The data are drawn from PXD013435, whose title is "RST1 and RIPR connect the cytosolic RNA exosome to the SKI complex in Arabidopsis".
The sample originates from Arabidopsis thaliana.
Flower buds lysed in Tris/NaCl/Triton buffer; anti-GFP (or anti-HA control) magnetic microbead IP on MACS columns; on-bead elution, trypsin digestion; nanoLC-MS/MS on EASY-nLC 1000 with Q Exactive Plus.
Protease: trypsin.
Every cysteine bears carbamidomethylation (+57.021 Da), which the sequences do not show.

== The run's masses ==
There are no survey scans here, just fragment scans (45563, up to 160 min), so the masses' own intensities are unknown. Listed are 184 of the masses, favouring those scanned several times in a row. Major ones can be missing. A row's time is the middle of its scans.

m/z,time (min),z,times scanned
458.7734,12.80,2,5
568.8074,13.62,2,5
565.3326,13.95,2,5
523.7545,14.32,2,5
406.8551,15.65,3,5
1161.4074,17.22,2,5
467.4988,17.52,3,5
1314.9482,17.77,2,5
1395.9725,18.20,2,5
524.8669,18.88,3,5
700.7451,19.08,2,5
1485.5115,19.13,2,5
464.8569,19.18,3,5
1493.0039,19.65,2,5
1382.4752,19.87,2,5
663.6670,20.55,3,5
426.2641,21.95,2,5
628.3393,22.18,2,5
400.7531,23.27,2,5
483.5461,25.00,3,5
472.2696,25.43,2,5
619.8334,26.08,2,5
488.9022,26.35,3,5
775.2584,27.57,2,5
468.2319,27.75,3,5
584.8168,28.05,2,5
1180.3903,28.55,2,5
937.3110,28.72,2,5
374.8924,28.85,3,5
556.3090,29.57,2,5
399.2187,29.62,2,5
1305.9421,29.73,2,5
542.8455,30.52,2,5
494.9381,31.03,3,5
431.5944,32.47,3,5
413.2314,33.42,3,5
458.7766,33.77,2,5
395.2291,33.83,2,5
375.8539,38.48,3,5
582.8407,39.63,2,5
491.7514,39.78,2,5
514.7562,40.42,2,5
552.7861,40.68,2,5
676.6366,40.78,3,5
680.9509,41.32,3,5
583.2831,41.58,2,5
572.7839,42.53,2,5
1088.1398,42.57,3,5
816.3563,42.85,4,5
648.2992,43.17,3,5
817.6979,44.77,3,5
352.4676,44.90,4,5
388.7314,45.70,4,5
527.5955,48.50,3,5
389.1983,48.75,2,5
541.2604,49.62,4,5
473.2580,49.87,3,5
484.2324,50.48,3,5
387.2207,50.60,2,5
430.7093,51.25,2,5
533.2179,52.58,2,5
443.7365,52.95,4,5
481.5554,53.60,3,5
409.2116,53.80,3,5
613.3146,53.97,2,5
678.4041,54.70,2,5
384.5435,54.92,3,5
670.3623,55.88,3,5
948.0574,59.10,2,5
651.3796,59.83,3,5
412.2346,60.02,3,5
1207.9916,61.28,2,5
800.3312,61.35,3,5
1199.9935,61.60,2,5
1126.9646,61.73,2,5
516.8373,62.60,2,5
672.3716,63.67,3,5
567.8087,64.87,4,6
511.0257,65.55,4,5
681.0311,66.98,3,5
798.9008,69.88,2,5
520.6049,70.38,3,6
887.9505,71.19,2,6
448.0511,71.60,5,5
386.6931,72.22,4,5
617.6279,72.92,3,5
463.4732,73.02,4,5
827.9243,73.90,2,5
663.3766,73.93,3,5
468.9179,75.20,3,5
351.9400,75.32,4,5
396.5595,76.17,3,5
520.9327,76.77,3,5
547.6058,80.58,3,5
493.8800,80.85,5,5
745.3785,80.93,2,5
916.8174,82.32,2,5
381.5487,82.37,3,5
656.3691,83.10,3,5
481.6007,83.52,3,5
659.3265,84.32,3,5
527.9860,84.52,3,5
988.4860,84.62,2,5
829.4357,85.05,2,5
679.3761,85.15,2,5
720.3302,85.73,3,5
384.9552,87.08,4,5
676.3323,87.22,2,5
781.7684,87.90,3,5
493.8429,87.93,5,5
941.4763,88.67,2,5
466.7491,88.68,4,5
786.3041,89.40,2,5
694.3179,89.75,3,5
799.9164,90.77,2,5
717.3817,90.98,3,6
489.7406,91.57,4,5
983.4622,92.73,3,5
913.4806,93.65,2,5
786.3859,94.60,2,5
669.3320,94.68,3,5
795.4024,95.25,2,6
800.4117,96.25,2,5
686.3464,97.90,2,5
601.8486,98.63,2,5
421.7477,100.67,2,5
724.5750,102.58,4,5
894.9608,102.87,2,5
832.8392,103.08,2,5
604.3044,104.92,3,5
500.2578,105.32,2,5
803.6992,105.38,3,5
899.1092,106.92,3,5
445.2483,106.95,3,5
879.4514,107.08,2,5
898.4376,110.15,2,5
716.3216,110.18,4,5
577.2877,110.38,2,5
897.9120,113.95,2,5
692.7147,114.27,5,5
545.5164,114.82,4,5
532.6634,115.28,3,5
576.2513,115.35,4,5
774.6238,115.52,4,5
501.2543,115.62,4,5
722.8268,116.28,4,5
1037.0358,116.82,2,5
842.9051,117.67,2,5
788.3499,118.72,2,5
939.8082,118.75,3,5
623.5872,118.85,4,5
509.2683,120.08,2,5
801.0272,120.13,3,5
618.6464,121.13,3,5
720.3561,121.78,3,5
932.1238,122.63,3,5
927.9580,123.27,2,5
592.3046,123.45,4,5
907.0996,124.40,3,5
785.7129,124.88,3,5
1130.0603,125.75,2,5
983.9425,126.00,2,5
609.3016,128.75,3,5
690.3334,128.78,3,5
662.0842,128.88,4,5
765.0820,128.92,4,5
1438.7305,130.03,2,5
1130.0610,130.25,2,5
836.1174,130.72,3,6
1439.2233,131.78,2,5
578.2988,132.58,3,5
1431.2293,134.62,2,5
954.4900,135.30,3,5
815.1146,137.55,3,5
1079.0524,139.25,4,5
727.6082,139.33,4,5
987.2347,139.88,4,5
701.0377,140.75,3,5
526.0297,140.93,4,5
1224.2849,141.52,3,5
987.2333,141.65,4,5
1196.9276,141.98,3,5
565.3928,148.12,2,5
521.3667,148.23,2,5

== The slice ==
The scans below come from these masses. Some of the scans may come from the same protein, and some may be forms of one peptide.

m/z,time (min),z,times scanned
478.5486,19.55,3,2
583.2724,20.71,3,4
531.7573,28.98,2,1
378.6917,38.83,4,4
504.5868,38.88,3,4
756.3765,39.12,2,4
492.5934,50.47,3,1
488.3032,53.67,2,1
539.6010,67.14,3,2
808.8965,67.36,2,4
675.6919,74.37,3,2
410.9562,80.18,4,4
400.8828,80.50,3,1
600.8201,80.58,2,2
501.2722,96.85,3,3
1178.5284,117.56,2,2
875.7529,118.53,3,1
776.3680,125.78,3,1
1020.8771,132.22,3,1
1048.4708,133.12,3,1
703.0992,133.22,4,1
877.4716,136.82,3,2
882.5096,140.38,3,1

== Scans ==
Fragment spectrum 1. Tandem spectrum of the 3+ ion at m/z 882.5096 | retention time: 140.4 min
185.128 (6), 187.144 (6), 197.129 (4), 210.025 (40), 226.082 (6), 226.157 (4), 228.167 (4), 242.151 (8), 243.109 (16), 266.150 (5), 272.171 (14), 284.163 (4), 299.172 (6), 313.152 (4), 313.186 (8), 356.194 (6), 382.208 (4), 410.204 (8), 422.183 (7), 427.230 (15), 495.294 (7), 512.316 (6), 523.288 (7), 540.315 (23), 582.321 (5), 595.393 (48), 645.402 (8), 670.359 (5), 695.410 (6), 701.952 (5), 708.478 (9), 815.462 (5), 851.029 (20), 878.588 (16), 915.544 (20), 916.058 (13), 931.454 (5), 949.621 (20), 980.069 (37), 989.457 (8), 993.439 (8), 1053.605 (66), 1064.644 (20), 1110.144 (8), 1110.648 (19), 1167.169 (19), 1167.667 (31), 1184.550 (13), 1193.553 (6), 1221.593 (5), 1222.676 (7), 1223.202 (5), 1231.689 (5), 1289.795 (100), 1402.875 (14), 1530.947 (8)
Fragment matches: [(272.171, "y2 +PR"), (595.393, "y5 +PLL"), (708.478, "y6 +L"), (878.588, "y8 +GL"), (949.621, "y9 +A"), (1064.644, "y10 +D"), (1289.795, "y12 +PK"), (645.402, "y12^2"), (1402.875, "y13 +L"), (701.952, "y13^2"), (1530.947, "y14 +Q"), (851.029, "y16^2 +GI"), (915.544, "y17^2 +E"), (980.069, "y18^2 +E"), (1053.605, "y19^2 +F"), (1110.144, "y20^2 +L"), (1167.169, "y21^2 +N"), (185.128, "b2 +AI"), (313.186, "b3 +Q"), (427.230, "b4 +N"), (540.315, "b5 +L"), (1222.676, "y22-NH3^2"), (410.204, "b4-NH3"), (523.288, "b5-NH3"), (670.359, "b6-NH3"), (512.316, "a5"), (226.157, "internal-PK"), (242.151, "internal-IQ"), (243.109, "internal-QN"), (299.172, "internal-GIQ"), (356.194, "internal-IQN"), (582.321, "internal-PKDAGL"), (1110.648, "y20^2 iso1"), (1167.667, "y21^2 iso1")]
First choice: AIQNLFEEGIQLPKDAGLLPLLPR (secure, 99%)
Protein: Lipoxygenase 2, chloroplastic (LOX2, P38418)

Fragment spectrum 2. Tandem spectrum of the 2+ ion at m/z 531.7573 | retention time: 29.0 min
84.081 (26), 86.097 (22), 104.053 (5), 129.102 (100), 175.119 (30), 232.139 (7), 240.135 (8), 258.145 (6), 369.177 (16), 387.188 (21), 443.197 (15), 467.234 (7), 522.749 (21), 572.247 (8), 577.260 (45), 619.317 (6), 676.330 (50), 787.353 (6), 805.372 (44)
Fragment matches: [(175.119, "y1 +R"), (232.139, "y2 +G"), (577.260, "y5 +SEE"), (676.330, "y6 +V"), (805.372, "y7 +E"), (467.234, "y8^2 +K"), (258.145, "b2 +(ac)-SK"), (387.188, "b3 +E"), (787.353, "y7-H2O"), (240.135, "b2-H2O"), (369.177, "b3-H2O"), (522.749, "precursor-H2O^2"), (84.081, "imm K-NH3")]
First choice: (ac)-SKEVSEEGR (secure, 99%)
Protein: Probable aquaporin PIP2-8 (PIP2-8, Q9ZVX8)

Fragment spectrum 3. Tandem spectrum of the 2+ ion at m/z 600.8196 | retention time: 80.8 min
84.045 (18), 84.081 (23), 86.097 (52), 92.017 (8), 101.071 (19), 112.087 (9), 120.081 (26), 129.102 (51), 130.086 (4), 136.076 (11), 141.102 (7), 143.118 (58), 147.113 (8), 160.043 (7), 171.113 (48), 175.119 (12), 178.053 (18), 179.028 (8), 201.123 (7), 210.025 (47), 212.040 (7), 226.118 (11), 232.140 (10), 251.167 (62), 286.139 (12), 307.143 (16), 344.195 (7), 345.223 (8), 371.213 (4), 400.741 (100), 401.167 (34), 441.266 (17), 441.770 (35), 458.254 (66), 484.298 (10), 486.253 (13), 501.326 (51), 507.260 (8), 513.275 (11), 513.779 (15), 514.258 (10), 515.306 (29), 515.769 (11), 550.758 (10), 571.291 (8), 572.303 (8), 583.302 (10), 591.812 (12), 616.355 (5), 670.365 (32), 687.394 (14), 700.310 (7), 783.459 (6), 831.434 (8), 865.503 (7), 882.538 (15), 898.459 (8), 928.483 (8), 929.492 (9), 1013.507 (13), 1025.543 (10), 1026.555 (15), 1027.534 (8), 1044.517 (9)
Fragment matches: [(175.119, "y1 +R"), (232.140, "y2 +G"), (501.326, "y4 +IR"), (616.355, "y5 +D"), (687.394, "y6 +A"), (344.195, "y6^2"), (400.741, "y7^2 +I"), (458.254, "y8^2 +D"), (515.769, "y9^2 +D"), (572.303, "y10^2 +L"), (171.113, "b2 +GL"), (286.139, "b3 +D"), (401.167, "b4 +D"), (514.258, "b5 +I"), (700.310, "b7 +AD"), (371.213, "y3-NH3"), (484.298, "y4-NH3"), (670.365, "y6-NH3"), (783.459, "y7-NH3"), (1013.507, "y9-NH3"), (507.260, "y9-NH3^2"), (143.118, "a2"), (486.253, "a5"), (591.812, "precursor-H2O^2"), (86.097, "imm L/I"), (112.087, "imm R-NH3")]
First choice: GLDDIADIRGR (secure, 99%)
Protein: Lipoxygenase 2, chloroplastic (LOX2, P38418)

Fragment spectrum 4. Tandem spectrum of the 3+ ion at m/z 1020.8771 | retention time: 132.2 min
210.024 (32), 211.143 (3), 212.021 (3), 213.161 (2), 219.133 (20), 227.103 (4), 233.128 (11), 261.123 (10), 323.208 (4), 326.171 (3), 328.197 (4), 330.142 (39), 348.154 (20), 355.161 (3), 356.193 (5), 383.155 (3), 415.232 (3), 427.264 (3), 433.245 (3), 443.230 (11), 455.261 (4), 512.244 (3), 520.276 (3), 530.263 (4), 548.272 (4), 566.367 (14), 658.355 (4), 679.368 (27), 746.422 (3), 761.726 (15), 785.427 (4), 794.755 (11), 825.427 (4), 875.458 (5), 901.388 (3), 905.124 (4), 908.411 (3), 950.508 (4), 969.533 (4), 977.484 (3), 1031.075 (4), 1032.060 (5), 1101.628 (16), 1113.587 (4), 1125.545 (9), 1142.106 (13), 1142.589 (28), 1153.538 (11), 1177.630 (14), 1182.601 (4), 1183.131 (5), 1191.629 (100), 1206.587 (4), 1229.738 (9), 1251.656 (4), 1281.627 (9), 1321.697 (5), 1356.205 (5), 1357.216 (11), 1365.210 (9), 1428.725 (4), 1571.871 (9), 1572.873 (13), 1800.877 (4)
Fragment matches: [(219.133, "y2 +SI"), (679.368, "y6"), (356.193, "b5"), (455.261, "b6 +V"), (746.422, "b8 +KY"), (875.458, "b9 +E"), (1101.628, "b11 +LL"), (1229.738, "b12 +K"), (1113.587, "b22^2"), (1142.106, "b23^2 +G"), (1191.629, "b24^2 +V"), (1321.697, "b26^2 +PY"), (1365.210, "b27^2 +S"), (1183.131, "b24-NH3^2"), (1356.205, "b27-H2O^2"), (328.197, "a5"), (348.154, "internal-PYS"), (520.276, "internal-VKYE"), (548.272, "internal-PYSIS")]
First choice: AGAGVVKYELLKPTSEHGVTGMGVPYSISI (probable, 90%)
Protein: Lipoxygenase 2, chloroplastic (LOX2, P38418)

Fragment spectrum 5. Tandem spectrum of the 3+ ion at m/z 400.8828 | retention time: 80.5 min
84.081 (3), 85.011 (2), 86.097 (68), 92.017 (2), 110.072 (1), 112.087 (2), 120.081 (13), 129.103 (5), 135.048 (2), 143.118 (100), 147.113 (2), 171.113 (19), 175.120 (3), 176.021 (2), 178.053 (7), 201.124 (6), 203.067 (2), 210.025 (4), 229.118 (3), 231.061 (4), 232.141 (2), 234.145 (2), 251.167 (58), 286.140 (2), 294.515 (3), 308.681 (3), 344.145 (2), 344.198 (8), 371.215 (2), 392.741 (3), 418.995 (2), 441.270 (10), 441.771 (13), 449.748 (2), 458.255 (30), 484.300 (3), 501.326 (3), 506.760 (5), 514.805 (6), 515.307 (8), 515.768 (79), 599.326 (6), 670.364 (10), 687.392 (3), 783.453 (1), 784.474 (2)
The same neutral mass as scan 3, in a different charge state and at about the same time. Shared peaks include scan 3's b3, y1, y2, y4, y6, y6^2, y8^2 and y9^2.
Fragment matches: [(175.120, "y1 +R"), (232.141, "y2 +G"), (501.326, "y4 +IR"), (251.167, "y4^2"), (308.681, "y5^2 +D"), (687.392, "y6 +A"), (344.198, "y6^2"), (458.255, "y8^2 +DI"), (515.768, "y9^2 +D"), (171.113, "b2 +GL"), (286.140, "b3 +D"), (371.215, "y3-NH3"), (484.300, "y4-NH3"), (599.326, "y5-NH3"), (670.364, "y6-NH3"), (783.453, "y7-NH3"), (506.760, "y9-H2O^2"), (143.118, "a2"), (201.124, "internal-LD-CO"), (203.067, "internal-DD-CO"), (229.118, "internal-LD"), (231.061, "internal-DD"), (344.145, "internal-LDD"), (86.097, "imm L/I"), (112.087, "imm R-NH3")]
First choice: GLDDIADIRGR (secure, 99%)
Protein: Lipoxygenase 2, chloroplastic (LOX2, P38418)

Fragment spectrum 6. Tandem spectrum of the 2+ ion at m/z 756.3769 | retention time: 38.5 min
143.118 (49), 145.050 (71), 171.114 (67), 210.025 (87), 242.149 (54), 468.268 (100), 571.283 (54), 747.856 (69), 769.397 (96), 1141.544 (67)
Fragment matches: [(468.268, "y4"), (769.397, "y7 +TAE"), (1141.544, "y10 +EDK"), (571.283, "y10^2"), (171.114, "b2 +GL"), (242.149, "b3 +A"), (143.118, "a2"), (747.856, "precursor-NH3^2")]
First choice: GLAEEDKTAEHGVR (probable, 90%)
Protein: Lipoxygenase 2, chloroplastic (LOX2, P38418)

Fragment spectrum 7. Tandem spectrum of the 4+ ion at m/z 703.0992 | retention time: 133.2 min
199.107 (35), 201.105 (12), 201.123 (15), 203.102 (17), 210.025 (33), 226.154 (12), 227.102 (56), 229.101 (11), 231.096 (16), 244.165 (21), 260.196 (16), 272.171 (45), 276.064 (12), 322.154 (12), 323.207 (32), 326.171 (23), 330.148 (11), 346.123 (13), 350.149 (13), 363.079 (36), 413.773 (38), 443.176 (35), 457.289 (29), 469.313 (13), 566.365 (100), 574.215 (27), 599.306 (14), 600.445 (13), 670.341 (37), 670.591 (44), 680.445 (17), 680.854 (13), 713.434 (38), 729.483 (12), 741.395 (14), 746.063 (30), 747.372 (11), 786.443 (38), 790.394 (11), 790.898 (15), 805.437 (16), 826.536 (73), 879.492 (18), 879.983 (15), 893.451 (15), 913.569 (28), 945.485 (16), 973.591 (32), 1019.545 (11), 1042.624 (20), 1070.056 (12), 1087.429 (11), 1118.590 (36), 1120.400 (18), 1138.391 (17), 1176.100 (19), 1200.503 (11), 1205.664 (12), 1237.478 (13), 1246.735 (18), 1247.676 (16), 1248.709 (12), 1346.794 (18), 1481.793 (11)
Fragment matches: [(260.196, "y2 +LK"), (600.445, "y5 +KVL"), (729.483, "y6 +E"), (826.536, "y7 +P"), (413.773, "y7^2"), (913.569, "y8 +S"), (457.289, "y8^2"), (1042.624, "y9 +E"), (1205.664, "y10 +Y"), (1481.793, "y12 +EF"), (741.395, "y12^2"), (805.437, "y13^2 +K"), (1019.545, "y17^2"), (1070.056, "y18^2 +T"), (1118.590, "y19^2 +P"), (746.063, "y19^3"), (1176.100, "y20^2 +D"), (893.451, "y23^3 +PTE"), (670.341, "y23^4"), (229.101, "b2 +MP"), (330.148, "b3 +T"), (574.215, "b5 +ED"), (1087.429, "b10"), (1200.503, "b11 +L"), (201.105, "a2"), (346.123, "internal-TED"), (443.176, "internal-PTED"), (670.591, "y23^4 iso1")]
First choice: MPTEDPTDEALKEFYESPEKVLLK (secure, 99%)
Protein: Lipoxygenase 2, chloroplastic (LOX2, P38418)

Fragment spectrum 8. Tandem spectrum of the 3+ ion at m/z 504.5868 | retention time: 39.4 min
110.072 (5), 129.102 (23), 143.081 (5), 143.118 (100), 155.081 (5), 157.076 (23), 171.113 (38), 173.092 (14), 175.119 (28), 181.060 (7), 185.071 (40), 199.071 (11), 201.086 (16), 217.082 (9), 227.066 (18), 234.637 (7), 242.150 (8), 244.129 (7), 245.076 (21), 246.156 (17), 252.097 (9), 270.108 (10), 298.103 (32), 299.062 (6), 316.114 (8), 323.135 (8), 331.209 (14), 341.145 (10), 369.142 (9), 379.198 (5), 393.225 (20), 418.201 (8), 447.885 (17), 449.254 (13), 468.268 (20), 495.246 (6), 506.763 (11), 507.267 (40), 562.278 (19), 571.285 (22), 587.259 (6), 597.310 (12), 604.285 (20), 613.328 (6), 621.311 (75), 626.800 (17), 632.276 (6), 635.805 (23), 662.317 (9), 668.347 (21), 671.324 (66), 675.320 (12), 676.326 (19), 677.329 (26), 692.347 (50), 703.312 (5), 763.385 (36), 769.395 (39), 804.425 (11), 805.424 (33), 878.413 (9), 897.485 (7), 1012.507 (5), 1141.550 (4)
Same neutral mass as scan 6, in a different charge state. Recurring here: that scan's b2, b3, y4, y7, y10 and y10^2.
Fragment matches: [(175.119, "y1 +R"), (331.209, "y3 +GV"), (468.268, "y4 +H"), (234.637, "y4^2"), (597.310, "y5 +E"), (668.347, "y6 +A"), (769.395, "y7 +T"), (897.485, "y8 +K"), (506.763, "y9^2 +D"), (1141.550, "y10 +E"), (571.285, "y10^2"), (635.805, "y11^2 +E"), (671.324, "y12^2 +A"), (447.885, "y12^3"), (171.113, "b2 +GL"), (242.150, "b3 +A"), (562.278, "y10-H2O^2"), (626.800, "y11-H2O^2"), (662.317, "y12-H2O^2"), (143.118, "a2"), (155.081, "internal-TA-H2O"), (173.092, "internal-TA"), (201.086, "internal-AE"), (217.082, "internal-ED-CO"), (227.066, "internal-ED-H2O"), (244.129, "internal-DK"), (245.076, "internal-ED"), (110.072, "imm H")]
First choice: GLAEEDKTAEHGVR (secure, 99%)
Protein: Lipoxygenase 2, chloroplastic (LOX2, P38418)

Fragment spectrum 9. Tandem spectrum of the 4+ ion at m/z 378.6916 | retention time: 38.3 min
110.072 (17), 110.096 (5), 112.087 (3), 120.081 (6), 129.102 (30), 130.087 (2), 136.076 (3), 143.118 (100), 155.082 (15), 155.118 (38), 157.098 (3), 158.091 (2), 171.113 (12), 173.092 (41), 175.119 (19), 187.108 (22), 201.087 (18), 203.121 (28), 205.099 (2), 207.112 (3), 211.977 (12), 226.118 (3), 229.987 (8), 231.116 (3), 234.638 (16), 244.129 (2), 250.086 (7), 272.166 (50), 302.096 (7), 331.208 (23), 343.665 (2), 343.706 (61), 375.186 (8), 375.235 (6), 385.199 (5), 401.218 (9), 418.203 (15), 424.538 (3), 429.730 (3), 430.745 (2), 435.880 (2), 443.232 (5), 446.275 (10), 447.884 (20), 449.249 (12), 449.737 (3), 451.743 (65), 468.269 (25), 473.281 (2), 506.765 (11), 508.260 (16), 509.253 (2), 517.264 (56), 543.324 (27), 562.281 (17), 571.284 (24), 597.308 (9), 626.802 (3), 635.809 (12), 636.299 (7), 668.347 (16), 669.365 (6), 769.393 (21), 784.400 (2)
Same neutral mass as scan 8, at another charge. The peaks in common include scan 8's y4^2, y5, y6, y7, y9^2, y10^2, y11^2 and y12^3.
Fragment matches: [(175.119, "y1 +R"), (331.208, "y3 +GV"), (468.269, "y4 +H"), (234.638, "y4^2"), (597.308, "y5 +E"), (668.347, "y6 +A"), (769.393, "y7 +T"), (385.199, "y7^2"), (449.249, "y8^2 +K"), (506.765, "y9^2 +D"), (571.284, "y10^2 +E"), (635.809, "y11^2 +E"), (447.884, "y12^3 +A"), (171.113, "b2 +GL"), (158.091, "y1-NH3"), (562.281, "y10-H2O^2"), (626.802, "y11-H2O^2"), (143.118, "a2"), (110.072, "imm H"), (112.087, "imm R-NH3")]
First choice: GLAEEDKTAEHGVR (secure, 99%)
Protein: Lipoxygenase 2, chloroplastic (LOX2, P38418)

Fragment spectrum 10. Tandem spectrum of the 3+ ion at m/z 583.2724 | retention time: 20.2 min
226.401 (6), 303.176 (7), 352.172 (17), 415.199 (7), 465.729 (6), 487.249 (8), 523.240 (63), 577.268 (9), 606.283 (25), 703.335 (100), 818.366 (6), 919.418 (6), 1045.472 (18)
Fragment matches: [(303.176, "y2 +QR"), (606.283, "y5 +SSE"), (703.335, "y6 +P"), (352.172, "y6^2"), (818.366, "y7 +D"), (919.418, "y8 +T"), (415.199, "b7^2"), (465.729, "b8^2 +T"), (1045.472, "b9 +D"), (523.240, "b9^2"), (577.268, "precursor-H2O^3")]
First choice: TGRKPCETDPSSEQR (probable, 90%)
Protein: Lipoxygenase 2, chloroplastic (LOX2, P38418)

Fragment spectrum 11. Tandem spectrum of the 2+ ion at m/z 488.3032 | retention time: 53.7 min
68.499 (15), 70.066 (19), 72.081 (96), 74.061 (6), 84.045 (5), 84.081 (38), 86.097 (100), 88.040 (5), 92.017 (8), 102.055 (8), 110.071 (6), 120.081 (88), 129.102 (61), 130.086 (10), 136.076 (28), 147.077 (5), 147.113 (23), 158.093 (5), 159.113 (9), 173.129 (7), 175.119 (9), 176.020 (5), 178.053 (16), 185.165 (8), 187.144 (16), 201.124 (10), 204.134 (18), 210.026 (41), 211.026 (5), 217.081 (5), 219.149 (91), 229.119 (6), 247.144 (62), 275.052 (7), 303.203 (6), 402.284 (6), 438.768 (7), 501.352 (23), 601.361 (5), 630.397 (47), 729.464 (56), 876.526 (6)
Fragment matches: [(147.113, "y1 +K"), (402.284, "y3 +VR"), (501.352, "y4 +V"), (630.397, "y5 +E"), (729.464, "y6 +V"), (876.526, "y7 +F"), (438.768, "y7^2"), (247.144, "b2 +VF"), (129.102, "y1-H2O"), (130.086, "y1-NH3"), (219.149, "a2"), (201.124, "internal-VE-CO"), (229.119, "internal-VE"), (72.081, "imm V"), (84.045, "imm E-H2O"), (84.081, "imm K-NH3"), (102.055, "imm E"), (120.081, "imm F")]
First choice: VFVEVVRK (secure, 99%)
Protein: AIG2-like protein B (AIG2LB, Q9FIX1)

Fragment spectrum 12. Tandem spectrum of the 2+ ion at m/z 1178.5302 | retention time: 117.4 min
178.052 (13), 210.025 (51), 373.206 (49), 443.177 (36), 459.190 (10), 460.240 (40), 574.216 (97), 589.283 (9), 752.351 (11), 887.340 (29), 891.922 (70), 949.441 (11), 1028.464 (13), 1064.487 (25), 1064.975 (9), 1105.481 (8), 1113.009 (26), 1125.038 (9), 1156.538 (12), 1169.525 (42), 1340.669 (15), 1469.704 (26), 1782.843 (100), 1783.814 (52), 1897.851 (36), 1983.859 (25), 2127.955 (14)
Compared with scan 7, the neutral mass is about 453.32 Da lighter. The peaks in common include scan 7's b5. Shifted by that mass, divided by the ion's charge: scan 7's y7 to 373.206 (y3 here), y8 to 460.240 (y4 here), y10 to 752.351 (y6 here), y12 to 1028.464 (y8 here), y19^2 to 891.922 (y15^2 here).
Fragment matches: [(373.206, "y3 +PEK"), (460.240, "y4 +S"), (589.283, "y5 +E"), (752.351, "y6 +Y"), (1028.464, "y8 +EF"), (1156.538, "y9 +K"), (1340.669, "y11 +AL"), (1469.704, "y12 +E"), (1782.843, "y15 +PTD"), (891.922, "y15^2"), (1897.851, "y16 +D"), (949.441, "y16^2"), (2127.955, "y18 +TE"), (1064.487, "y18^2"), (1113.009, "y19^2 +P"), (459.190, "b4"), (574.216, "b5 +D"), (887.340, "b8 +PTD"), (1983.859, "b17"), (1105.481, "b19^2 +PE"), (1169.525, "precursor-H2O^2"), (443.177, "internal-PTED")]
First choice: MPTEDPTDEALKEFYESPEK (secure, 99%)
Protein: Lipoxygenase 2, chloroplastic (LOX2, P38418)

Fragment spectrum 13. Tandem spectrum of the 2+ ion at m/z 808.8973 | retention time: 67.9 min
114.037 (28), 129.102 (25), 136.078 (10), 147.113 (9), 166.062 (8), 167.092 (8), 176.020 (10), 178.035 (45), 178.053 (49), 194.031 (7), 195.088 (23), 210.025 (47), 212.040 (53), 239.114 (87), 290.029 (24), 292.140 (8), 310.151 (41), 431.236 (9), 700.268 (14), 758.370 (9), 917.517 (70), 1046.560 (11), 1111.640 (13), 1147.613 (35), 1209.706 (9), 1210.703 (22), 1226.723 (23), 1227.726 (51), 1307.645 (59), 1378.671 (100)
Fragment matches: [(431.236, "y4"), (917.517, "y8"), (1046.560, "y9 +E"), (1147.613, "y10 +T"), (1307.645, "y11 +C"), (1378.671, "y12 +A"), (758.370, "y13^2 +H"), (239.114, "b2 +TH"), (310.151, "b3 +A"), (700.268, "b6 +CTE"), (292.140, "b3-H2O"), (136.078, "imm Y")]
First choice: THACTEPYIIAANR (secure, 99%)
Protein: Lipoxygenase 2, chloroplastic (LOX2, P38418)

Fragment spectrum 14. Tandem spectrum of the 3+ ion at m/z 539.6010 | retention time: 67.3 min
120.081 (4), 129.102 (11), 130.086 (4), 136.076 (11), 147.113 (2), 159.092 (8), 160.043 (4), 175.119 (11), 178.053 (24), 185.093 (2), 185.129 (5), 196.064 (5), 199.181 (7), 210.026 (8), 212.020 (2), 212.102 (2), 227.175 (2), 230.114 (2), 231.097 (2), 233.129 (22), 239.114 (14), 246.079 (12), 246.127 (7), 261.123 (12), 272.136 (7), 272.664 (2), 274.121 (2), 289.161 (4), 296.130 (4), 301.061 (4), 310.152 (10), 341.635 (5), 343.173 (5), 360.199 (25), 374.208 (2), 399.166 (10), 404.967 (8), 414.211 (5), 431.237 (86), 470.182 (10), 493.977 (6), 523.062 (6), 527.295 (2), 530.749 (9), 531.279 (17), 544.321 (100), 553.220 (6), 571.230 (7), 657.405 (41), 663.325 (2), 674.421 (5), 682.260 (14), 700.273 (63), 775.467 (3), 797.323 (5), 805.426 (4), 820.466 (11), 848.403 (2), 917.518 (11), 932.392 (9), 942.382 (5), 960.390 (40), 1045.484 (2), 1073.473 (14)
The same neutral mass as scan 13, at another charge. Shared peaks include scan 13's b2, b3, b6, y4 and y8.
Fragment matches: [(175.119, "y1 +R"), (289.161, "y2 +N"), (360.199, "y3 +A"), (431.237, "y4 +A"), (544.321, "y5 +I"), (272.664, "y5^2"), (657.405, "y6 +I"), (820.466, "y7 +Y"), (917.518, "y8 +P"), (239.114, "b2 +TH"), (310.152, "b3 +A"), (470.182, "b4 +C"), (571.230, "b5 +T"), (700.273, "b6 +E"), (797.323, "b7 +P"), (399.166, "b7^2"), (960.390, "b8 +Y"), (1073.473, "b9 +I"), (272.136, "y2-NH3"), (343.173, "y3-NH3"), (414.211, "y4-NH3"), (527.295, "y5-NH3"), (553.220, "b5-H2O"), (682.260, "b6-H2O"), (341.635, "b6-H2O^2"), (942.382, "b8-H2O"), (932.392, "a8"), (1045.484, "a9"), (185.129, "internal-IA"), (199.181, "internal-II-CO"), (227.175, "internal-II"), (231.097, "internal-TE"), (233.129, "internal-PY-CO"), (261.123, "internal-PY"), (374.208, "internal-PYI"), (136.076, "imm Y")]
First choice: THACTEPYIIAANR (secure, 99%)
Protein: Lipoxygenase 2, chloroplastic (LOX2, P38418)

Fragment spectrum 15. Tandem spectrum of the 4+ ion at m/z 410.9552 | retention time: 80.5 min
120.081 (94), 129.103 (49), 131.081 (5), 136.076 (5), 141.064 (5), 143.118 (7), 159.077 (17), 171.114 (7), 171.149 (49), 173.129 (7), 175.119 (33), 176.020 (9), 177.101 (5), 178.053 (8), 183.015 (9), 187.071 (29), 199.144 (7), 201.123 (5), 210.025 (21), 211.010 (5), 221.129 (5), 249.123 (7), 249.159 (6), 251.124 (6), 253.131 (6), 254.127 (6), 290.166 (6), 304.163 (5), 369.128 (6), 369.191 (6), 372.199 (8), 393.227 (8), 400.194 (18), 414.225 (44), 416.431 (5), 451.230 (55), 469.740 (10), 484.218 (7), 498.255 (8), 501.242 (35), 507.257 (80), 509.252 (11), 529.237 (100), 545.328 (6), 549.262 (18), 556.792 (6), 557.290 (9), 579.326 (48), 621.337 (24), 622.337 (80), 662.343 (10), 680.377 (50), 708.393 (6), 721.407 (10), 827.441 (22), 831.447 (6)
Fragment matches: [(175.119, "y1 +R"), (304.163, "y2 +E"), (451.230, "y3 +F"), (579.326, "y4 +K"), (290.166, "y4^2"), (680.377, "y5 +T"), (827.441, "y6 +F"), (414.225, "y6^2"), (507.257, "y8^2 +GE"), (556.792, "y9^2 +V"), (400.194, "b3 +NRE"), (529.237, "b4 +E"), (469.740, "y7-H2O^2"), (498.255, "y8-H2O^2"), (254.127, "b2-NH3"), (372.199, "a3"), (501.242, "a4"), (159.077, "internal-GE-CO"), (187.071, "internal-GE"), (221.129, "internal-FT-CO"), (249.123, "internal-FT"), (120.081, "imm F")]
First choice: NREEVGEFTKFER (secure, 99%)
Protein: Lipoxygenase 2, chloroplastic (LOX2, P38418)

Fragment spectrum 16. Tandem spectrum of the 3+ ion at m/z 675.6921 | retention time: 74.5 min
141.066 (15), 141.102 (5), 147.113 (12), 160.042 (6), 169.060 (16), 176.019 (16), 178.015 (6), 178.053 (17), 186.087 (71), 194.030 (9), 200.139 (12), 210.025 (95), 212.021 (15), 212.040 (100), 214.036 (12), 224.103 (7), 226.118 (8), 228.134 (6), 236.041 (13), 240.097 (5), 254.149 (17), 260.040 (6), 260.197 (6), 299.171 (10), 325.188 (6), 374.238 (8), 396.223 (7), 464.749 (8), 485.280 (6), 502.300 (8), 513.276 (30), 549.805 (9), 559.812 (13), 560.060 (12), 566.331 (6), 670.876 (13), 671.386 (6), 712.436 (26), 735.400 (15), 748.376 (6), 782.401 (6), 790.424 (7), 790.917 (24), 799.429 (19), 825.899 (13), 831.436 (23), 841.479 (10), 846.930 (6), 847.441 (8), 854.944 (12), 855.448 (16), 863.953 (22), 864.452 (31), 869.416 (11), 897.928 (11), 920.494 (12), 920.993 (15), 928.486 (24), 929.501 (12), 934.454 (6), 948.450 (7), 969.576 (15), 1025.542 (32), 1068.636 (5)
Fragment matches: [(147.113, "y1 +K"), (260.197, "y2 +I"), (374.238, "y3 +N"), (502.300, "y4 +Q"), (712.436, "y6 +PI"), (841.479, "y7 +E"), (969.576, "y8 +K"), (1068.636, "y9 +V"), (670.876, "y12^2 +GNT"), (735.400, "y13^2 +E"), (799.429, "y14^2 +Q"), (863.953, "y15^2 +E"), (920.494, "y16^2 +I"), (186.087, "b2 +AN"), (299.171, "b3 +I"), (790.424, "y14-H2O^2"), (790.917, "y14-NH3^2"), (854.944, "y15-H2O^2"), (855.448, "y15-NH3^2"), (169.060, "b2-NH3"), (566.331, "internal-PIQNI"), (864.452, "y15^2 iso1"), (920.993, "y16^2 iso1")]
First choice: ANIEQEGNTVKEPIQNIK (secure, 99%)
Protein: Lipoxygenase 2, chloroplastic (LOX2, P38418)

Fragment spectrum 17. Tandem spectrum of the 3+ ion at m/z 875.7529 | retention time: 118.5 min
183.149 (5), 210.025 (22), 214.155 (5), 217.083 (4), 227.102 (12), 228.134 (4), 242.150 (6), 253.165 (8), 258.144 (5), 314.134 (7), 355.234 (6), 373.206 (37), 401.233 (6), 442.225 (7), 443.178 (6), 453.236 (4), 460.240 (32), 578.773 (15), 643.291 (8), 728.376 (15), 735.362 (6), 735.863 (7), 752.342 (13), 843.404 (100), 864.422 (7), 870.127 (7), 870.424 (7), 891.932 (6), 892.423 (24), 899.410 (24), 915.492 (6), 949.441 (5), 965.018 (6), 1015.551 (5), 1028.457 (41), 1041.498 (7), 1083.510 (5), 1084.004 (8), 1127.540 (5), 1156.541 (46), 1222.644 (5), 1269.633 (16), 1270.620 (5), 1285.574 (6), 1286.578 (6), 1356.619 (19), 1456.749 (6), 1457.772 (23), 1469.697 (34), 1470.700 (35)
Compared with scan 12, the neutral mass is about 269.19 Da heavier. The peaks in common include that scan's y3, y4, y6, y8, y15^2 and y16^2. Moved by the same mass: scan 12's b4 to 728.376 (b6 here), b5 to 843.404 (b7 here), b8 to 1156.541 (b10 here).
Fragment matches: [(373.206, "y3 +PEK"), (460.240, "y4 +S"), (752.342, "y6 +YE"), (899.410, "y7 +F"), (1028.457, "y8 +E"), (1269.633, "y10 +LK"), (891.932, "y15^2"), (949.441, "y16^2 +D"), (401.233, "b3 +IRM"), (728.376, "b6 +PTE"), (843.404, "b7 +D"), (1041.498, "b9 +PT"), (1156.541, "b10 +D"), (578.773, "b10^2"), (1285.574, "b11 +E"), (643.291, "b11^2"), (1356.619, "b12 +A"), (1469.697, "b13 +L"), (735.362, "b13^2"), (1083.510, "b18^2"), (258.144, "y2-H2O"), (442.225, "y4-H2O"), (253.165, "b2-NH3"), (217.083, "internal-TD"), (227.102, "internal-PE"), (314.134, "internal-DPT"), (443.178, "internal-PTED"), (735.863, "b13^2 iso1"), (1084.004, "b18^2 iso1"), (1286.578, "b11 iso1"), (1470.700, "b13 iso1")]
First choice: IRMPTEDPTDEALKEFYESPEK (secure, 99%)
Protein: Lipoxygenase 2, chloroplastic (LOX2, P38418)

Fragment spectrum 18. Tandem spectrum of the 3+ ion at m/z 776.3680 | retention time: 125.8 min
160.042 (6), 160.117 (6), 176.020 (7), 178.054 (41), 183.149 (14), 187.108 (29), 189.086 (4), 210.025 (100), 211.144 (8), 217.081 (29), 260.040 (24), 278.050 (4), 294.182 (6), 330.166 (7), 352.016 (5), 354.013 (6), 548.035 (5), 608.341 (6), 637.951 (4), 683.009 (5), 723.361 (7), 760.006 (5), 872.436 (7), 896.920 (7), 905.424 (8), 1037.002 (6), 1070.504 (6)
Fragment matches: -
First choice: unidentified

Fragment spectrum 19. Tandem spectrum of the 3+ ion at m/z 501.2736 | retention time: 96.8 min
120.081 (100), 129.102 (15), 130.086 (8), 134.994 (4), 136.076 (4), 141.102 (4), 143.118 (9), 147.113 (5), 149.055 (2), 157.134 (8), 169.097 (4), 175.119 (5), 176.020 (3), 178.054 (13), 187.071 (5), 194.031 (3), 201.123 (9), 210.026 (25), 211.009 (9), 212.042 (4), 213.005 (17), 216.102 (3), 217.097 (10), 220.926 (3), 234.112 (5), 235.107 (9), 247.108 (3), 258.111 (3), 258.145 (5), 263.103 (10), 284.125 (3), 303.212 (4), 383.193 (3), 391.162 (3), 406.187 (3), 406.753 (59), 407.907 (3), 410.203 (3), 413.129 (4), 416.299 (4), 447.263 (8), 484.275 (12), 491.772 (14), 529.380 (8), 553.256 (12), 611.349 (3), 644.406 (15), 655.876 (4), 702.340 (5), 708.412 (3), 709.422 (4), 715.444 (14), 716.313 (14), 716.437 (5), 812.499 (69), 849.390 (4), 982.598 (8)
Fragment matches: [(175.119, "y1 +R"), (303.212, "y2 +K"), (416.299, "y3 +I"), (529.380, "y4 +L"), (644.406, "y5 +D"), (715.444, "y6 +A"), (812.499, "y7 +P"), (406.753, "y7^2"), (982.598, "y9 +GL"), (263.103, "b2 +FD"), (391.162, "b3 +Q"), (611.349, "y11-H2O^2"), (235.107, "a2"), (141.102, "internal-PA-CO"), (169.097, "internal-PA"), (187.071, "internal-EG"), (284.125, "internal-PAD"), (120.081, "imm F")]
First choice: FDQEGLPADLIKR (secure, 99%)
Protein: Lipoxygenase 2, chloroplastic (LOX2, P38418)

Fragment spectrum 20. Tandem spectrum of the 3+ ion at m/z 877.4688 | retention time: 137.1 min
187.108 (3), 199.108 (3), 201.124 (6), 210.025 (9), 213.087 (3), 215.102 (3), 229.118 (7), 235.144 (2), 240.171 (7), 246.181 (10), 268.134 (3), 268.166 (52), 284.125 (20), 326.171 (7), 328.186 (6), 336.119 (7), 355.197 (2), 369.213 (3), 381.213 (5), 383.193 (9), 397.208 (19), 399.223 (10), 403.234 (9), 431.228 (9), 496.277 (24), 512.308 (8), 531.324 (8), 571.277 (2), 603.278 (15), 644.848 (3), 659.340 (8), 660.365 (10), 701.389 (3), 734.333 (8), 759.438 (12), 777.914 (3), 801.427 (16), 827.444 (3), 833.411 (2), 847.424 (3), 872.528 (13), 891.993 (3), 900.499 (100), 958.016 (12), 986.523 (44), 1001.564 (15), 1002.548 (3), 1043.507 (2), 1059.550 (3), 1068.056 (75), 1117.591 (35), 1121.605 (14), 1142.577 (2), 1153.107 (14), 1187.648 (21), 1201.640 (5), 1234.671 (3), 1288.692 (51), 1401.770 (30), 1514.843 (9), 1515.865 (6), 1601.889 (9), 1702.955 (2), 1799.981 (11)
Fragment matches: [(246.181, "y2 +VK"), (531.324, "y4 +RE"), (660.365, "y5 +E"), (759.438, "y6 +V"), (872.528, "y7 +I"), (1001.564, "y8 +E"), (1187.648, "y9 +W"), (1288.692, "y10 +T"), (644.848, "y10^2"), (1401.770, "y11 +I"), (701.389, "y11^2"), (1514.843, "y12 +L"), (1601.889, "y13 +S"), (1799.981, "y15 +PT"), (900.499, "y15^2"), (958.016, "y16^2 +D"), (986.523, "y17^2 +G"), (1068.056, "y18^2 +Y"), (1117.591, "y19^2 +V"), (1153.107, "y20^2 +A"), (1201.640, "y21^2 +P"), (801.427, "y21^3"), (229.118, "b2 +LD"), (326.171, "b3 +P"), (397.208, "b4 +A"), (496.277, "b5 +V"), (659.340, "b6 +Y"), (891.993, "y15-NH3^2"), (1059.550, "y18-NH3^2"), (201.124, "a2"), (369.213, "a4"), (199.108, "internal-PT"), (213.087, "internal-DP"), (268.166, "internal-PAV"), (284.125, "internal-DPA"), (336.119, "internal-YGD"), (383.193, "internal-DPAV"), (399.223, "internal-PTSL"), (431.228, "internal-PAVY"), (512.308, "internal-PTSLI"), (603.278, "internal-PAVYGD")]
First choice: LDPAVYGDPTSLITWEIVEREVK (probable, 90%)
Protein: Lipoxygenase 2, chloroplastic (LOX2, P38418)

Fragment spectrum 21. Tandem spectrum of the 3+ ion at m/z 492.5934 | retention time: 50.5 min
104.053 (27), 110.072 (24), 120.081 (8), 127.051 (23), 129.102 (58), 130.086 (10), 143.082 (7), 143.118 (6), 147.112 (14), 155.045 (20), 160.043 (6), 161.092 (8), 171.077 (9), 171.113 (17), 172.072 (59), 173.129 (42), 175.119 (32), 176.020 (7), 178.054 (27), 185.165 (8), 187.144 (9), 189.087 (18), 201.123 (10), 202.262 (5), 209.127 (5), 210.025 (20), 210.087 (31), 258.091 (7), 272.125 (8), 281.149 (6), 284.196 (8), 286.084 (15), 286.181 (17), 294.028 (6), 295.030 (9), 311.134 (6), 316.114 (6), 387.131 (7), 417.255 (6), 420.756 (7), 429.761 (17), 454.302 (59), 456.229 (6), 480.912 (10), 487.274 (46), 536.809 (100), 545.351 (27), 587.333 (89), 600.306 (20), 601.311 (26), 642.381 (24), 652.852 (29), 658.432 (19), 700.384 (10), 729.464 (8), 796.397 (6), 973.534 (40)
Fragment matches: [(175.119, "y1 +R"), (417.255, "y3 +NK"), (545.351, "y4 +K"), (658.432, "y5 +L"), (729.464, "y6 +A"), (429.761, "y7^2 +E"), (973.534, "y8 +D"), (487.274, "y8^2"), (536.809, "y9^2 +V"), (587.333, "y10^2 +T"), (652.852, "y11^2 +M"), (172.072, "b2 +GN"), (420.756, "y7-H2O^2"), (155.045, "b2-NH3"), (286.084, "b3-NH3"), (387.131, "b4-NH3"), (173.129, "internal-TV-CO"), (201.123, "internal-TV"), (316.114, "internal-DEA"), (104.053, "imm M")]
First choice: GNMTVDEALKNKR (secure, 99%)
Protein: Lipoxygenase 2, chloroplastic (LOX2, P38418)

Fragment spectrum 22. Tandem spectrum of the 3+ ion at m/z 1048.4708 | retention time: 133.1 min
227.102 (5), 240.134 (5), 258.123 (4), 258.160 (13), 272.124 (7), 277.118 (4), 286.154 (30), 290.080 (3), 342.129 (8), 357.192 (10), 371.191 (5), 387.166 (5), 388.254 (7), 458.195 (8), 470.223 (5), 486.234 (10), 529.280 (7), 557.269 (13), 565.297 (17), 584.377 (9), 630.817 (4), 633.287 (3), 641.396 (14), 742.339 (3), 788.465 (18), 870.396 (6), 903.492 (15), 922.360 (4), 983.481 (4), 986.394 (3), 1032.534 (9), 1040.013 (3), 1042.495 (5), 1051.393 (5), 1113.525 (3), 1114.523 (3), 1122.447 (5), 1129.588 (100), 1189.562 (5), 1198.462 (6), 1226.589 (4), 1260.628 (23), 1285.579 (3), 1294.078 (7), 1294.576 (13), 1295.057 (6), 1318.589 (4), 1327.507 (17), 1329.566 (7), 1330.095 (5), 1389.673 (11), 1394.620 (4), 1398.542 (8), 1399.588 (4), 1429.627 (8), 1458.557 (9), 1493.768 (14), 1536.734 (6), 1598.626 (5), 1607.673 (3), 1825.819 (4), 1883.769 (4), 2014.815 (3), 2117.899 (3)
Fragment matches: [(388.254, "y4"), (584.377, "y6 +PV"), (641.396, "y7 +G"), (788.465, "y8 +F"), (903.492, "y9 +D"), (1032.534, "y10 +E"), (1129.588, "y11 +P"), (565.297, "y11^2"), (1260.628, "y12 +M"), (630.817, "y12^2"), (1389.673, "y13 +E"), (1536.734, "y14 +F"), (1825.819, "y16 +CE"), (2117.899, "y18 +YE"), (1294.078, "y22^2"), (1429.627, "y25^2 +AEA"), (286.154, "b2 +VW"), (357.192, "b3 +A"), (486.234, "b4 +E"), (557.269, "b5 +A"), (1189.562, "b10"), (1318.589, "b11 +E"), (1607.673, "b13 +CE"), (1883.769, "b15 +FE"), (2014.815, "b16 +M"), (258.160, "a2"), (529.280, "a5"), (227.102, "internal-PE"), (258.123, "internal-WA"), (272.124, "internal-AEA"), (277.118, "internal-EF"), (290.080, "internal-EC"), (342.129, "internal-PDE"), (387.166, "internal-WAE"), (470.223, "internal-PDEK"), (633.287, "internal-PDEKY"), (1294.576, "y22^2 iso1")]
First choice: VWAEAPDEKYECEFEMPEDFGPVGAIK (secure, 99%)
Protein: Lipoxygenase 2, chloroplastic (LOX2, P38418)

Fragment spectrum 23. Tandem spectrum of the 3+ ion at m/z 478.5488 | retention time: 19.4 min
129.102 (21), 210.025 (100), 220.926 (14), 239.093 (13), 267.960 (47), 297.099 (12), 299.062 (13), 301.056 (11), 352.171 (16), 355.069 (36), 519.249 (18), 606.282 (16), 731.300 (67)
Against scan 10, this peptide measures about 314.17 Da lighter. Shared peaks include that scan's y5 and y6^2. Shifted by that mass: that scan's b9 to 731.300 (b6 here).
Fragment matches: [(519.249, "y4"), (606.282, "y5 +S"), (352.171, "y6^2 +P"), (731.300, "b6")]
First choice: KPCETDPSSEQR (probable, 90%)
Protein: Lipoxygenase 2, chloroplastic (LOX2, P38418)

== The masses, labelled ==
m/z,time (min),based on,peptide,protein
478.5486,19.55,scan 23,KPCETDPSSEQR,LOX2
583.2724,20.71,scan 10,TGRKPCETDPSSEQR,LOX2
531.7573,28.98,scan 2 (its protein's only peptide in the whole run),(ac)-SKEVSEEGR,PIP2-8 (rests on one peptide)
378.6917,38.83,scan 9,GLAEEDKTAEHGVR,LOX2
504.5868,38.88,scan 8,GLAEEDKTAEHGVR,LOX2
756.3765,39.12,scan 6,GLAEEDKTAEHGVR,LOX2
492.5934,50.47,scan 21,GNMTVDEALKNKR,LOX2
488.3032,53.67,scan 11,VFVEVVRK,AIG2LB
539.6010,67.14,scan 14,THACTEPYIIAANR,LOX2
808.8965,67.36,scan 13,THACTEPYIIAANR,LOX2
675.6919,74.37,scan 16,ANIEQEGNTVKEPIQNIK,LOX2
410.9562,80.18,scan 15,NREEVGEFTKFER,LOX2
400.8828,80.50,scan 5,GLDDIADIRGR,LOX2
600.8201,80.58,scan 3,GLDDIADIRGR,LOX2
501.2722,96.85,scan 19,FDQEGLPADLIKR,LOX2
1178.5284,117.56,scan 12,MPTEDPTDEALKEFYESPEK,LOX2
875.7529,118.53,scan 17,IRMPTEDPTDEALKEFYESPEK,LOX2
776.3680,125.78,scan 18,unlabelled,-
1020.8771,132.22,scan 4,AGAGVVKYELLKPTSEHGVTGMGVPYSISI,LOX2
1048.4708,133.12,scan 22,VWAEAPDEKYECEFEMPEDFGPVGAIK,LOX2
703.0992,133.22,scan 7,MPTEDPTDEALKEFYESPEKVLLK,LOX2
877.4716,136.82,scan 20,LDPAVYGDPTSLITWEIVEREVK,LOX2
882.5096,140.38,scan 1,AIQNLFEEGIQLPKDAGLLPLLPR,LOX2

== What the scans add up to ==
- Scans 1, 3, 4, 5, 6, 7, 8, 9, 10, 12, 13, 14, 15, 16, 17, 19, 20, 21, 22 and 23: 16 peptides of Lipoxygenase 2, chloroplastic (LOX2, P38418). These scans cover residues 57-74, 94-104, 128-154, 227-239, 276-290, 343-366, 425-460, 558-571, 632-658, 769-794 and 867-896 of its 896 residues.